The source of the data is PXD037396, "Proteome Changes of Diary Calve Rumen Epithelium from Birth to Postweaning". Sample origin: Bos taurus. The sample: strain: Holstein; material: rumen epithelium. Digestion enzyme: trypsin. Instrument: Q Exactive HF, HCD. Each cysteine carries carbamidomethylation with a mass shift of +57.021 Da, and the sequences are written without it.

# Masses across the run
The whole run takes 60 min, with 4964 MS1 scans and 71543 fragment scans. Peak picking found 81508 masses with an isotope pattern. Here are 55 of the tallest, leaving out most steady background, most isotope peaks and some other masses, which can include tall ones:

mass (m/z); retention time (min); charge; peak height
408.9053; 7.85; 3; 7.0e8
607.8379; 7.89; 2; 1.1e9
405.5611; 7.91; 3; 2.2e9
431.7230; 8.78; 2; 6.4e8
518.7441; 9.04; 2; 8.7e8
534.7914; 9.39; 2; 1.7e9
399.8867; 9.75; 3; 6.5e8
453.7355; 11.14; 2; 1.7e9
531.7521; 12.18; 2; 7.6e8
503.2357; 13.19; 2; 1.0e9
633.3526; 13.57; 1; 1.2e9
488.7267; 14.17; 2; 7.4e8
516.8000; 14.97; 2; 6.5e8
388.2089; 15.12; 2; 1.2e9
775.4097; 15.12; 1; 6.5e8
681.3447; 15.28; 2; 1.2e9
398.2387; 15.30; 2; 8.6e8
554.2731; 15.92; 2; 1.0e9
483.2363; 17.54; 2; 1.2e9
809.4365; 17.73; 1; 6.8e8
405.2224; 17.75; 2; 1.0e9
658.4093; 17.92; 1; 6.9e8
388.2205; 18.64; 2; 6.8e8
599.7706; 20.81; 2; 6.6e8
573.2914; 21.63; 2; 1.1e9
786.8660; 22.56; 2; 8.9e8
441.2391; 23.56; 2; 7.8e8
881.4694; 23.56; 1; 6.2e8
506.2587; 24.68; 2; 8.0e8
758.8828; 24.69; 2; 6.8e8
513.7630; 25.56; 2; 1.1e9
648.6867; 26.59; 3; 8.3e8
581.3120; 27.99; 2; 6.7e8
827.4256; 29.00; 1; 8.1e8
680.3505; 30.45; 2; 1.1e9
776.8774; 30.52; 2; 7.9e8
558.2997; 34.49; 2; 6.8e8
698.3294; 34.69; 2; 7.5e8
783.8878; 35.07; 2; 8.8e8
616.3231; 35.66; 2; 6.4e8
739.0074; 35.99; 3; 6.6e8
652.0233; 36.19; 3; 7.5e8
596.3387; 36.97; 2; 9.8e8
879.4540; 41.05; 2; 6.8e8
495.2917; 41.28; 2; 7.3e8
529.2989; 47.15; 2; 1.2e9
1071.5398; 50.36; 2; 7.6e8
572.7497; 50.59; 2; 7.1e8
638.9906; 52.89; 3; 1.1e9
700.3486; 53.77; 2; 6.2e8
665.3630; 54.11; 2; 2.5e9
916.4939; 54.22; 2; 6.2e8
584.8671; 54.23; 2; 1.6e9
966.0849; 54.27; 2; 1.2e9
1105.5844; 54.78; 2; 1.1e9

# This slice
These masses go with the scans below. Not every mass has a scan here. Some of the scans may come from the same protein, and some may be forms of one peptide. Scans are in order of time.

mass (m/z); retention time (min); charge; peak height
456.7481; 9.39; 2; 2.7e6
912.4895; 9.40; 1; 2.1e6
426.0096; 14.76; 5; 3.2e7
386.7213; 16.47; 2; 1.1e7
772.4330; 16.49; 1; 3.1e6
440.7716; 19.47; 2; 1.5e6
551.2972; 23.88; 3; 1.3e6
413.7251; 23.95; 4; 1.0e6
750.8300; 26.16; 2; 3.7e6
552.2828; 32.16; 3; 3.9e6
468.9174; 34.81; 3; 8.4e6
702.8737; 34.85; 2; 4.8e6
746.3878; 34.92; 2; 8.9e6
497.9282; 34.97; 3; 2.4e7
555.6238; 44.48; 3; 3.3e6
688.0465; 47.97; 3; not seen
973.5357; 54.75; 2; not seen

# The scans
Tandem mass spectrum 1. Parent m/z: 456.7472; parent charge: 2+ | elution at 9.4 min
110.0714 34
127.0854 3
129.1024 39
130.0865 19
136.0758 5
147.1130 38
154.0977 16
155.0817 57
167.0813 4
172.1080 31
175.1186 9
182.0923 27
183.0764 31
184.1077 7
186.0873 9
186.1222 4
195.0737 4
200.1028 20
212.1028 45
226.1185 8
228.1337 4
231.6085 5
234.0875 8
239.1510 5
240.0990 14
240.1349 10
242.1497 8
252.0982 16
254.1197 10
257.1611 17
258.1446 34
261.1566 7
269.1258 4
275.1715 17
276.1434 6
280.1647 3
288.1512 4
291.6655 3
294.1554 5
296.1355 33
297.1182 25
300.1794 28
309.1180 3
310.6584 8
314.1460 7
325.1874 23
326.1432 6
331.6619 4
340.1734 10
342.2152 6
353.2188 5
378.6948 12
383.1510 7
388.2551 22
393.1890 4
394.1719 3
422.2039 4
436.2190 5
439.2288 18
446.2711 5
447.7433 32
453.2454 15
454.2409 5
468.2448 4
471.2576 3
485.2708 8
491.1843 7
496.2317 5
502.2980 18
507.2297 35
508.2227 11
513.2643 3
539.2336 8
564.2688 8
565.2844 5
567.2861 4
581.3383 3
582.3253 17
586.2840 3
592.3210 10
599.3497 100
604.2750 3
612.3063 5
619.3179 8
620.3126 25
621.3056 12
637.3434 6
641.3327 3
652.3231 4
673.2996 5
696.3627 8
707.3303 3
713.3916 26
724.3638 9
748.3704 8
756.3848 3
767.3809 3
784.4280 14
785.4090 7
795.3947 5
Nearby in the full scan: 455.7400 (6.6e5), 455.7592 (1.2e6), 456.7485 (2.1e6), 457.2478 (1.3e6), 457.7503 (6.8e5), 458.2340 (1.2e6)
Peak labels: [(147.11, "y1 +K"), (275.17, "y2 +Q"), (388.26, "y3 +L"), (502.30, "y4 +N"), (599.35, "y5 +P"), (300.18, "y5^2"), (713.39, "y6 +N"), (784.43, "y7 +A"), (200.10, "b2 +QA"), (314.15, "b3 +N"), (129.10, "y1-18"), (130.09, "y1-17"), (257.16, "y2-18"), (258.14, "y2-17"), (485.27, "y4-17"), (582.33, "y5-17"), (291.67, "y5-17^2"), (696.36, "y6-17"), (182.09, "b2-18"), (183.08, "b2-17"), (296.14, "b3-18"), (297.12, "b3-17"), (393.19, "b4-18"), (394.17, "b4-17"), (507.23, "b5-18"), (620.31, "b6-18"), (748.37, "b7-18"), (172.11, "a2"), (447.74, "precursor-18^2"), (184.11, "internal NP-28"), (186.09, "internal AN"), (212.10, "internal NP"), (228.13, "internal NL"), (242.15, "internal LQ"), (325.19, "internal PNL"), (326.14, "internal NPN"), (439.23, "internal NPNL"), (453.25, "internal PNLQ")]
Leading candidate: QANPNLQK, firm

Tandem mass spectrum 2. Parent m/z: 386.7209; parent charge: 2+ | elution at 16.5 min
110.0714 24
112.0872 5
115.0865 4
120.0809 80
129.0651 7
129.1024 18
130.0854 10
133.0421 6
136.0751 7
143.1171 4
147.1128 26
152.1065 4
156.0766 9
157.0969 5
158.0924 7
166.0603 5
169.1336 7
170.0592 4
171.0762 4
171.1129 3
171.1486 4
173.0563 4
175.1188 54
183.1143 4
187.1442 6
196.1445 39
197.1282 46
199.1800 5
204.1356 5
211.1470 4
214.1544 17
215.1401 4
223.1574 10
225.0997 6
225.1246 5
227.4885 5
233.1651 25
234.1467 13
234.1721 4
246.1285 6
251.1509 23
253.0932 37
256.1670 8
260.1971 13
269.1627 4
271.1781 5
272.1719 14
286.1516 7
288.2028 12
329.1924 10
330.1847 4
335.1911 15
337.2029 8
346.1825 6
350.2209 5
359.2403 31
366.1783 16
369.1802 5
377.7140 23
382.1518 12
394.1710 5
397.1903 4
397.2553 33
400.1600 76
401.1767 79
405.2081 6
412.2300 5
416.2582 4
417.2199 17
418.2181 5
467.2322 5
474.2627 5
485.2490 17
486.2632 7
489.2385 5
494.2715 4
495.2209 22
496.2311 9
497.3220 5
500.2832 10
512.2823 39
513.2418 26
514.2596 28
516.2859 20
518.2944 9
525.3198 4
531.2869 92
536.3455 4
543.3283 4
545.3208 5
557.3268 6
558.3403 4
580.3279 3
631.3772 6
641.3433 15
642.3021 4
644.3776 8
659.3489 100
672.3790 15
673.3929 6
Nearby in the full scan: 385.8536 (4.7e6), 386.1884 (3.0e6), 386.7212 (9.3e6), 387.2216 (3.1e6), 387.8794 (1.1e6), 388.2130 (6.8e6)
Peak labels: [(175.12, "y1 +R"), (288.20, "y2 +L"), (359.24, "y3 +A"), (474.26, "y4 +D"), (531.29, "y5 +G"), (644.38, "y6 +I"), (158.09, "y1-17"), (514.26, "y5-17"), (225.12, "b2-17"), (214.15, "a2"), (271.18, "a3"), (377.71, "precursor-18^2"), (112.09, "imm. R-17")]
Leading candidate: QIGDALR, good

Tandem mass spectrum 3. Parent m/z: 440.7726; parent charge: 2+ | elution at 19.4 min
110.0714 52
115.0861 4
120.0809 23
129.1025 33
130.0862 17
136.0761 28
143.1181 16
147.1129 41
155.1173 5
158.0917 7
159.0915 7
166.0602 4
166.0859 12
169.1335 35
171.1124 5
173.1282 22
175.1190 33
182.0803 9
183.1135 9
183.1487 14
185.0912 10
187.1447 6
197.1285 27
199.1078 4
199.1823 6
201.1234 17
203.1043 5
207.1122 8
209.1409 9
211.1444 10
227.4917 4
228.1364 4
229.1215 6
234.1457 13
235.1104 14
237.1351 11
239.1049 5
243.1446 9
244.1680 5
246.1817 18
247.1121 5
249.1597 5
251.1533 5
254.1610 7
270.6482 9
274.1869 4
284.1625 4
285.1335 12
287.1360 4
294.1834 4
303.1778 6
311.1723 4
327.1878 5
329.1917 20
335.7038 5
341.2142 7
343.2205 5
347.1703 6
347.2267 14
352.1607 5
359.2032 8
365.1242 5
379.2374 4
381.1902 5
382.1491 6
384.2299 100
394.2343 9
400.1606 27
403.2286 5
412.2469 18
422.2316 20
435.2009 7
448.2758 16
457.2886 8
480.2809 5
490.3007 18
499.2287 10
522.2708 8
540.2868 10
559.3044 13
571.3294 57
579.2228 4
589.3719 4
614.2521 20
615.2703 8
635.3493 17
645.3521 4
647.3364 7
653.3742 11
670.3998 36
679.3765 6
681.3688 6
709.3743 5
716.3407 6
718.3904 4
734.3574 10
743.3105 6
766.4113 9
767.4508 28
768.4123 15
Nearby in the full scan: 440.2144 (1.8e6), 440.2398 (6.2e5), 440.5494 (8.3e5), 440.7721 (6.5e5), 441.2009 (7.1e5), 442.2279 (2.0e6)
Peak labels: nothing assigned
Leading candidate: no confident match

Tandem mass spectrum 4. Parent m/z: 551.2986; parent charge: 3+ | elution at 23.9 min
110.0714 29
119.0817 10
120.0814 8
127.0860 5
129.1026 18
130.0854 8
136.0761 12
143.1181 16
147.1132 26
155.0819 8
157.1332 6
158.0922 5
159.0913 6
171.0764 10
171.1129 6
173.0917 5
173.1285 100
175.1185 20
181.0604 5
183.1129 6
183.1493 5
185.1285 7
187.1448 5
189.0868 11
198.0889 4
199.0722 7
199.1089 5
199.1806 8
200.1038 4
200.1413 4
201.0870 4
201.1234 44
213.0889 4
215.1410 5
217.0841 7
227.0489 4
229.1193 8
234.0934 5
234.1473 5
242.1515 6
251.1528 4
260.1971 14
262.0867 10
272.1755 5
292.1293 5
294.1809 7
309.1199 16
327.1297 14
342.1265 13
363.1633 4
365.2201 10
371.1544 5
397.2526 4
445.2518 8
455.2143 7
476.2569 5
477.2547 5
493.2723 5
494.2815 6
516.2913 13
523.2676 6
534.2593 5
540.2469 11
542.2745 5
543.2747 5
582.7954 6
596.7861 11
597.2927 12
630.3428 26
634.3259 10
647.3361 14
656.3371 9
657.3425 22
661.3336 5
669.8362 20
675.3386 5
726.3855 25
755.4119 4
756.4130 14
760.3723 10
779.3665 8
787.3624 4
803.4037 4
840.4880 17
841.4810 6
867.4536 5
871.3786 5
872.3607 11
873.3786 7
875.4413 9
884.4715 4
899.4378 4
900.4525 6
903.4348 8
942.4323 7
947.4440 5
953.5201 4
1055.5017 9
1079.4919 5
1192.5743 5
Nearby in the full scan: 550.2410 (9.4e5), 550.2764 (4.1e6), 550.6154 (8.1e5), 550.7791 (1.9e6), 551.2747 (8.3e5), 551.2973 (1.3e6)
Peak labels: [(147.11, "y1 +K"), (260.20, "y2 +I"), (397.25, "y3 +H"), (953.52, "y8"), (477.25, "y8^2"), (634.33, "y11^2 +NAE"), (669.84, "y12^2 +A"), (726.39, "y13^2 +L"), (201.12, "b2 +SL"), (129.10, "y1-18"), (130.09, "y1-17"), (661.33, "y12-17^2"), (183.11, "b2-18"), (173.13, "a2"), (110.07, "imm. H")]
Leading candidate: SLLANAEGDREVHIK, firm

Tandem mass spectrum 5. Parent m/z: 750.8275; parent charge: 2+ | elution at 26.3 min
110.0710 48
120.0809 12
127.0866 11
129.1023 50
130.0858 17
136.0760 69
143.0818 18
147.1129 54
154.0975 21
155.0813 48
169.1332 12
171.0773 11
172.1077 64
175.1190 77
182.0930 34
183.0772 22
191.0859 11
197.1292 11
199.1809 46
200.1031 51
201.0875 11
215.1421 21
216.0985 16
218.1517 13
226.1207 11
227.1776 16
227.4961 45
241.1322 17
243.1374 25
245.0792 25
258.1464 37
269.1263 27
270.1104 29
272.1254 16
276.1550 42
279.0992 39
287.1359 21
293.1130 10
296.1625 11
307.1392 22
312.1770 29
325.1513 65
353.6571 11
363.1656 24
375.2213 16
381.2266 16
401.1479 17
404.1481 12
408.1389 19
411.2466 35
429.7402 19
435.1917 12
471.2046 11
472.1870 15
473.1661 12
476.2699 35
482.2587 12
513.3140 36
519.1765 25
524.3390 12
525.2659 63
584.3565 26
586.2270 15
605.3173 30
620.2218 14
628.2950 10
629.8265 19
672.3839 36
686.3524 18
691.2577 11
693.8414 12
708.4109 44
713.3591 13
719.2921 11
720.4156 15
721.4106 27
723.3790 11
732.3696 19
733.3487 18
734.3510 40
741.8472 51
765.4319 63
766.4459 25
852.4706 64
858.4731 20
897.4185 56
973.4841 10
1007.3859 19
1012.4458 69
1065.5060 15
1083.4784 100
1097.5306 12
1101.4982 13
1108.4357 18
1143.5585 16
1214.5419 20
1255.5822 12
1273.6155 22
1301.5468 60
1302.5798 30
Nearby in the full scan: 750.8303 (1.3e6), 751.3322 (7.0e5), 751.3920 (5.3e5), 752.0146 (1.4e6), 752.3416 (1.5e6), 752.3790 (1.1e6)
Peak labels: [(147.11, "y1 +K"), (276.16, "y2 +E"), (375.22, "y3 +V"), (476.27, "y4 +T"), (605.32, "y5 +E"), (734.35, "y6 +E"), (897.42, "y7 +Y"), (1012.45, "y8 +D"), (1083.48, "y9 +A"), (1214.54, "y10 +M"), (1301.55, "y11 +S"), (200.10, "b2 +QA"), (287.14, "b3 +S"), (129.10, "y1-18"), (130.09, "y1-17"), (258.15, "y2-18"), (182.09, "b2-18"), (183.08, "b2-17"), (269.13, "b3-18"), (270.11, "b3-17"), (401.15, "b4-17"), (471.20, "b5-18"), (472.19, "b5-17"), (586.23, "b6-18"), (1007.39, "b9-18"), (1108.44, "b10-18"), (172.11, "a2"), (408.14, "internal DYE"), (136.08, "imm. Y")]
Leading candidate: QASMADYEETVEK, firm

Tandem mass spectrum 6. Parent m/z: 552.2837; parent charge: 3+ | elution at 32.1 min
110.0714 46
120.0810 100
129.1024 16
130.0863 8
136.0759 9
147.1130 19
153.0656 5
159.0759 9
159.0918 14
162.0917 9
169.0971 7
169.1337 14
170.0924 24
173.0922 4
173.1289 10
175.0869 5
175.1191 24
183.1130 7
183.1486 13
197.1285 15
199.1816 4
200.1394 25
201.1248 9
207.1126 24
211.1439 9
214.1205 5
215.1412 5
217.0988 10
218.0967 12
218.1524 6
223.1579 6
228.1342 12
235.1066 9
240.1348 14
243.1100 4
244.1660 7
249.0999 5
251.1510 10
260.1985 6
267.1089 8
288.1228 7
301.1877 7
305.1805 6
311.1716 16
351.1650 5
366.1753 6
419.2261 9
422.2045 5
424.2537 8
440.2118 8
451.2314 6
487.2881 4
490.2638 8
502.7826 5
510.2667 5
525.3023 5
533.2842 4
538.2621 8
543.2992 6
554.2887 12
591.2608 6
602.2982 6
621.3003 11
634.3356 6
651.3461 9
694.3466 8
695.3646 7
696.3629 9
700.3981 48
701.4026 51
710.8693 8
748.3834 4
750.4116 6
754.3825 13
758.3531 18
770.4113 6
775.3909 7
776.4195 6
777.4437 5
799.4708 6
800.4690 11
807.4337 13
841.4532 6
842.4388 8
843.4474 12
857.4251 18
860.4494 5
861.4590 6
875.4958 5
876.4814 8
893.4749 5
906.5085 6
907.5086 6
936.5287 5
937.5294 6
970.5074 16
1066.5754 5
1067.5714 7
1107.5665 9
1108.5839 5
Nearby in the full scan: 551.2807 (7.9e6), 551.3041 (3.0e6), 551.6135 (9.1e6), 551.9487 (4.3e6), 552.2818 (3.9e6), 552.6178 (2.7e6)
Peak labels: [(147.11, "y1 +K"), (218.15, "y2 +A"), (305.18, "y3 +S"), (419.23, "y4 +N"), (621.30, "y5 +W[Oxidation]"), (758.35, "y6 +H"), (857.43, "y7 +V"), (970.51, "y8 +L"), (1107.57, "y9 +H"), (554.29, "y9^2"), (710.87, "y12^2 +AEL"), (754.38, "y13^2 +S"), (235.11, "b2 +FS"), (129.10, "y1-18"), (130.09, "y1-17"), (200.14, "y2-18"), (201.12, "y2-17"), (217.10, "b2-18"), (207.11, "a2"), (451.23, "internal AELH"), (110.07, "imm. H"), (120.08, "imm. F"), (159.09, "imm. W")]
Leading candidate: FSAELHLVHW[Oxidation]NSAK, good

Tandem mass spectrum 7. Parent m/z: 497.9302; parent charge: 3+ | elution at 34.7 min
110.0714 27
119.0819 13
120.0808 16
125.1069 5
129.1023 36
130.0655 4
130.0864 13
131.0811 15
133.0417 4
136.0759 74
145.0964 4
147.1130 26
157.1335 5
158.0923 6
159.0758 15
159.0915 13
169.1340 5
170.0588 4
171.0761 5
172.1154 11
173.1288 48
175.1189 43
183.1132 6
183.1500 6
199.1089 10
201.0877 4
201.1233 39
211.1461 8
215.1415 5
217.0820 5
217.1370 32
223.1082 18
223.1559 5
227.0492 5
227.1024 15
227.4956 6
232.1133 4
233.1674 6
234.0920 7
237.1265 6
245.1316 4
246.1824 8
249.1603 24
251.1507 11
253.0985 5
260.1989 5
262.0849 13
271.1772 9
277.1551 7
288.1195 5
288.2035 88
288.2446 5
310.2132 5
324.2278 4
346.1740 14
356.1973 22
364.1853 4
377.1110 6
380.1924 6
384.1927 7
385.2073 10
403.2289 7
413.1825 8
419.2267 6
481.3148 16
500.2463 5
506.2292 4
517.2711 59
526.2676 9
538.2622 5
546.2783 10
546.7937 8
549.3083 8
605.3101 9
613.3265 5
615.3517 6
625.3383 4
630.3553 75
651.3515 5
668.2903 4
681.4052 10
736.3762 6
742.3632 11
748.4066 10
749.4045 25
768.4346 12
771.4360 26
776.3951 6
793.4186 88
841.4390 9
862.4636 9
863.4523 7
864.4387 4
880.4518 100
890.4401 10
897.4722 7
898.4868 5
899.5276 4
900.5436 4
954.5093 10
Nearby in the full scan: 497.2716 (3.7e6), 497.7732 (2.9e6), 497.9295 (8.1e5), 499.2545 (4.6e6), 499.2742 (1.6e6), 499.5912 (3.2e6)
Peak labels: [(147.11, "y1 +K"), (419.23, "y4 +NSA"), (605.31, "y5 +W"), (742.36, "y6 +H"), (841.44, "y7 +V"), (954.51, "y8 +L"), (159.08, "b2 +SA"), (288.12, "b3 +E"), (538.26, "b5 +LH"), (651.35, "b6 +L"), (129.10, "y1-18"), (130.09, "y1-17"), (201.12, "y2-17"), (131.08, "a2"), (110.07, "imm. H"), (159.09, "imm. W")]
Leading candidate: SAELHLVHWNSAK, good

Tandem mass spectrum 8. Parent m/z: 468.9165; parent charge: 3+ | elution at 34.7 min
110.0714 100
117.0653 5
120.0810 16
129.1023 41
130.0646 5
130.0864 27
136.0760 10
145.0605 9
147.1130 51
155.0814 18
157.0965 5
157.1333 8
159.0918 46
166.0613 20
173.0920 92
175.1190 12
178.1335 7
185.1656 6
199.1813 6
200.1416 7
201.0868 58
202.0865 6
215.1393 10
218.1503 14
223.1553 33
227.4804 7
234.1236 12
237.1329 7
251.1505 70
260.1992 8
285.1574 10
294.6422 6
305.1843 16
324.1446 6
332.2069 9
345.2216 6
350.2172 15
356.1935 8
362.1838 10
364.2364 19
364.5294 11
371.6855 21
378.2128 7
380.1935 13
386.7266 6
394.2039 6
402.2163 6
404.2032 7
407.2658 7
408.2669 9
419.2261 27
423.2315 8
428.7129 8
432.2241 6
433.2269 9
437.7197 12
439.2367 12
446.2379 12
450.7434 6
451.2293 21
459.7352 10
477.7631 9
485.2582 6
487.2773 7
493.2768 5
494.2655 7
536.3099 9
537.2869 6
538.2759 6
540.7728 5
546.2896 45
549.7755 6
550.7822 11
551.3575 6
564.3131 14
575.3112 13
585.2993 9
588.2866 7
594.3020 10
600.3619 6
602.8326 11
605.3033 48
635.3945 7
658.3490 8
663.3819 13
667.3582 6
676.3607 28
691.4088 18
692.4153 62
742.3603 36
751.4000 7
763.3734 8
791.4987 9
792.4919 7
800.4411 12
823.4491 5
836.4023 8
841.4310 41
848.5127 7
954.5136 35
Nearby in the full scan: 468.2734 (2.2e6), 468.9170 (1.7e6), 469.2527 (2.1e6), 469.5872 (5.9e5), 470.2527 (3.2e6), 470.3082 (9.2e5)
Relative to scan 7, this peptide measures about 87.04 Da lighter. Recurring here: scan 7's y1, y4, y5, y6, y7 and y8. Moved by the same mass: that scan's b5 to 451.23 (b4 here), b6 to 564.31 (b5 here).
Peak labels: [(147.11, "y1 +K"), (218.15, "y2 +A"), (305.18, "y3 +S"), (419.23, "y4 +N"), (605.30, "y5 +W"), (742.36, "y6 +H"), (371.69, "y6^2"), (841.43, "y7 +V"), (954.51, "y8 +L"), (477.76, "y8^2"), (546.29, "y9^2 +H"), (364.53, "y9^3"), (602.83, "y10^2 +L"), (667.36, "y11^2 +E"), (201.09, "b2 +AE"), (451.23, "b4 +LH"), (564.31, "b5 +L"), (663.38, "b6 +V"), (800.44, "b7 +H"), (550.78, "b9^2 +WN"), (594.30, "b10^2 +S"), (129.10, "y1-18"), (130.09, "y1-17"), (294.64, "y5-17^2"), (537.29, "y9-18^2"), (658.35, "y11-18^2"), (585.30, "b10-18^2"), (173.09, "a2"), (423.23, "a4"), (223.16, "internal LH-28"), (237.13, "internal VH"), (251.15, "internal LH"), (324.14, "internal HW"), (350.22, "internal HLV"), (362.18, "internal ELH-18"), (364.24, "internal LHL"), (380.19, "internal ELH"), (487.28, "internal HLVH"), (493.28, "internal ELHL"), (110.07, "imm. H"), (159.09, "imm. W")]
Leading candidate: AELHLVHWNSAK, firm

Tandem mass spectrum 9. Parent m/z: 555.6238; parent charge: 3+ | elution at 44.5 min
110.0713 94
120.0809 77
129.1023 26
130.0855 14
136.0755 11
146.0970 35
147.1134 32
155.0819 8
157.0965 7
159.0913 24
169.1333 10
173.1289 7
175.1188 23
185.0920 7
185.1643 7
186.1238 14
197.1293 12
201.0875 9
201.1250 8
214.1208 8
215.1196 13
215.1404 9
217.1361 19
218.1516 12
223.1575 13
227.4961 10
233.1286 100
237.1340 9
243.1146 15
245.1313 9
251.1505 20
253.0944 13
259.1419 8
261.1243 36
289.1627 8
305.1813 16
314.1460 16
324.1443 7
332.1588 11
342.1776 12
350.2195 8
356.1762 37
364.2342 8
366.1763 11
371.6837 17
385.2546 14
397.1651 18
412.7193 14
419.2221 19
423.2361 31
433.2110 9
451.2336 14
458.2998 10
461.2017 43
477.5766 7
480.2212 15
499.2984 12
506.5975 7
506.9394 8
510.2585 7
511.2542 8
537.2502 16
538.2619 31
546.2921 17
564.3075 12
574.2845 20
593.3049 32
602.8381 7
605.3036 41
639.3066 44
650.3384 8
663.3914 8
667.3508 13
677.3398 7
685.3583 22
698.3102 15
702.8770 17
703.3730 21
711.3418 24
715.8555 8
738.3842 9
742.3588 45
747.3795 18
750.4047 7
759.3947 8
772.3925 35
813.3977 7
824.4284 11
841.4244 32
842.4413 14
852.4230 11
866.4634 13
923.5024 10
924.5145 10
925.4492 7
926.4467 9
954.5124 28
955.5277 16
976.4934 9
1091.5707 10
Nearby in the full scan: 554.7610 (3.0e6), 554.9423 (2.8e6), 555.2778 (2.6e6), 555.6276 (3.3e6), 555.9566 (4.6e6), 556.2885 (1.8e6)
Against scan 6, the neutral mass is about 10.02 Da heavier. Shared peaks include scan 6's y1, y2, y3 and y4.
Peak labels: [(147.11, "y1 +K"), (218.15, "y2 +A"), (305.18, "y3 +S"), (419.22, "y4 +N"), (605.30, "y5 +W"), (742.36, "y6 +H"), (371.68, "y6^2"), (841.42, "y7 +V"), (954.51, "y8 +L"), (1091.57, "y9 +H"), (546.29, "y9^2"), (602.84, "y10^2 +L"), (667.35, "y11^2 +E"), (702.88, "y12^2 +A"), (261.12, "b2 +[Delta:H(2)C(2)]-FS"), (332.16, "b3 +A"), (461.20, "b4 +E"), (574.28, "b5 +L"), (711.34, "b6 +H"), (356.18, "b6^2"), (824.43, "b7 +L"), (412.72, "b7^2"), (923.50, "b8 +V"), (129.10, "y1-18"), (130.09, "y1-17"), (201.13, "y2-17"), (243.11, "b2-18"), (314.15, "b3-18"), (715.86, "b12-17^2"), (146.10, "a1"), (233.13, "a2"), (201.09, "internal AE"), (237.13, "internal VH"), (251.15, "internal LH"), (324.14, "internal HW"), (350.22, "internal HLV"), (364.23, "internal LHL"), (110.07, "imm. H"), (120.08, "imm. F"), (159.09, "imm. W"), (703.37, "y12^2 13C")]
Leading candidate: [Delta:H(2)C(2)]-FSAELHLVHWNSAK, fair

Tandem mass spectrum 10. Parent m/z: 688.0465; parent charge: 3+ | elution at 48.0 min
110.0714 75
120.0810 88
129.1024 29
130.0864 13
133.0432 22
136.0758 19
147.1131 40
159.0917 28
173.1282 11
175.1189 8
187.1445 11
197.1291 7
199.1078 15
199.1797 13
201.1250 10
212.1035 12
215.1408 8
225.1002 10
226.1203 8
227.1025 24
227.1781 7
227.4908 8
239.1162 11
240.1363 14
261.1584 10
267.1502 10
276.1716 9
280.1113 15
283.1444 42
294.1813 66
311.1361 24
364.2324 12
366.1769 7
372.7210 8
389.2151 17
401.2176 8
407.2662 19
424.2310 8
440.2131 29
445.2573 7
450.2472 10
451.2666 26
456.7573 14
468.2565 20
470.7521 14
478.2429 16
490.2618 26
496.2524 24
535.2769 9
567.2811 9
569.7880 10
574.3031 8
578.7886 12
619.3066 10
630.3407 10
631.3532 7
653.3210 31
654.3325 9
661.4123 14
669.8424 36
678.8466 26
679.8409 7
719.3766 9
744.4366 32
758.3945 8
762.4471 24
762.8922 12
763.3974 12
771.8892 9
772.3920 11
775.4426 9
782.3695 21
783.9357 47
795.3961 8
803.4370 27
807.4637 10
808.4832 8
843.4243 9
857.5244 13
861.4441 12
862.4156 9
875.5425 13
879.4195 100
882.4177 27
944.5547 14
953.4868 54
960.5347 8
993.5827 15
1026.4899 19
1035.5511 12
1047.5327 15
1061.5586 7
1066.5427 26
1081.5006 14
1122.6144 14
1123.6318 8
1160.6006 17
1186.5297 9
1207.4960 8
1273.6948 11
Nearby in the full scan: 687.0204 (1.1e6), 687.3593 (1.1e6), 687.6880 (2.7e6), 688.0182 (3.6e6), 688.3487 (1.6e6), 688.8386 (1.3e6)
Peak labels: [(147.11, "y1 +K"), (294.18, "y2 +F"), (407.27, "y3 +I"), (807.46, "y6 +TWI"), (993.58, "y8 +SV"), (1122.61, "y9 +E"), (630.34, "y10^2 +H"), (783.94, "y13^2 +PPL"), (496.25, "b5"), (803.44, "b8 +PPL"), (470.75, "b9^2 +H"), (535.28, "b10^2 +E"), (578.79, "b11^2 +S"), (678.85, "b13^2 +VT"), (771.89, "b14^2 +W"), (129.10, "y1-18"), (130.09, "y1-17"), (276.17, "y2-18"), (445.26, "y7-17^2"), (240.14, "b3-18"), (478.24, "b5-18"), (569.79, "b11-18^2"), (669.84, "b13-18^2"), (762.89, "b14-18^2"), (468.26, "a5"), (775.44, "a8"), (401.22, "internal TWI"), (110.07, "imm. H"), (120.08, "imm. F"), (159.09, "imm. W"), (763.40, "b14-18^2 13C"), (772.39, "b14^2 13C")]
Leading candidate: GSLTHPPLHESVTWIIFK, firm

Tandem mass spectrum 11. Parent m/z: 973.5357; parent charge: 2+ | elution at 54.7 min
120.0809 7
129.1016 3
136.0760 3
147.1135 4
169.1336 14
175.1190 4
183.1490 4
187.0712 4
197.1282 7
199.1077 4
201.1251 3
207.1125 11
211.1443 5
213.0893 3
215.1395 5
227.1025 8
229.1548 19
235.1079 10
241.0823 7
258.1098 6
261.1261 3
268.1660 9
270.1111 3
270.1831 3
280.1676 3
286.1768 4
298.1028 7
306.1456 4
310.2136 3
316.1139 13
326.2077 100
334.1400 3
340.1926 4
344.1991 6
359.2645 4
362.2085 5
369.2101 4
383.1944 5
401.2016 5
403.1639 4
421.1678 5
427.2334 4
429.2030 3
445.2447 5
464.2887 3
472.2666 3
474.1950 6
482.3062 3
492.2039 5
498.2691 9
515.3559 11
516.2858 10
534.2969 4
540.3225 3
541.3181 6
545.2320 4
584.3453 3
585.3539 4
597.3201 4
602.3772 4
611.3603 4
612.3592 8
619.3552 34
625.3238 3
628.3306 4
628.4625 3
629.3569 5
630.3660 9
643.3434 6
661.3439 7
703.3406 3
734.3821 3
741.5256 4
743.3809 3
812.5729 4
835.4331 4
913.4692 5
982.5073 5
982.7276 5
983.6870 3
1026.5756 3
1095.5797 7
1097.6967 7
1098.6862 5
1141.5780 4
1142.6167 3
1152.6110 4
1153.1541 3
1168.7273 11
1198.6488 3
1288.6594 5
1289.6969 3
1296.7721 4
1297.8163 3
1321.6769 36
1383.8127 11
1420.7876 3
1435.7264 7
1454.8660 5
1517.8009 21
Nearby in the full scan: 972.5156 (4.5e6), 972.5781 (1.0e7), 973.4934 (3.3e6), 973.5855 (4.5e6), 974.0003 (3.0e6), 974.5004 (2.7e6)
Peak labels: [(147.11, "y1 +K"), (359.26, "y3 +LV"), (515.36, "y5 +GV"), (741.53, "y7 +LI"), (812.57, "y8 +A"), (1097.70, "y11 +DGL"), (1168.73, "y12 +A"), (1296.77, "y13 +Q"), (1383.81, "y14 +S"), (1454.87, "y15 +A"), (235.11, "b2 +SF"), (306.15, "b3 +A"), (421.17, "b4 +D"), (492.20, "b5 +A"), (129.10, "y1-18"), (229.15, "y2-17"), (403.16, "b4-18"), (474.20, "b5-18"), (545.23, "b6-18"), (207.11, "a2"), (258.11, "internal ADA"), (270.18, "internal IGV"), (334.14, "internal FAD"), (120.08, "imm. F")]
Leading candidate: SFADAASQADGLALIGVLVK, firm

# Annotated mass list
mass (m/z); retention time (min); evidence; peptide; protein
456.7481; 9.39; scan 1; QANPNLQK; CA1
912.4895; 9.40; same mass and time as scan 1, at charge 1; QANPNLQK; CA1
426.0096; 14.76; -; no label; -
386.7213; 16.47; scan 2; QIGDALR; ALDH7A1
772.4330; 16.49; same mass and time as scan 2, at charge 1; QIGDALR; ALDH7A1
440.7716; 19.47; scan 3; no label; -
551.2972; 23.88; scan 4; SLLANAEGDREVHIK; CA1
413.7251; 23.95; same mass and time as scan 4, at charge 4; SLLANAEGDREVHIK; CA1
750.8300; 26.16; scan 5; QASMADYEETVEK; ALDH7A1
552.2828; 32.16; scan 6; FSAELHLVHW[Oxidation]NSAK; CA1
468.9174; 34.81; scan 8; AELHLVHWNSAK; CA1
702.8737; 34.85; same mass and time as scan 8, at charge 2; AELHLVHWNSAK; CA1
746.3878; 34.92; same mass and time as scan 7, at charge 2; SAELHLVHWNSAK; CA1
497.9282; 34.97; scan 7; SAELHLVHWNSAK; CA1
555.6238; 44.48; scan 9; [Delta:H(2)C(2)]-FSAELHLVHWNSAK (uncertain); CA1, if the peptide is right
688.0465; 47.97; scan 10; GSLTHPPLHESVTWIIFK; CA1
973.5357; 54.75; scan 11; SFADAASQADGLALIGVLVK; CA1

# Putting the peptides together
- Scans 1, 4, 6, 7, 8, 10 and 11: 7 peptides of Carbonic anhydrase 1 (CA1, Q1LZA1). These scans cover residues 115-128, 131-150, 153-160, 197-214 and 229-243 of its 261 residues. Scan 9 may belong here too.
- Scans 2 and 5: 2 peptides of Alpha-aminoadipic semialdehyde dehydrogenase (ALDH7A1, Q2KJC9). These scans cover residues 82-94 and 116-122 of its 539 residues.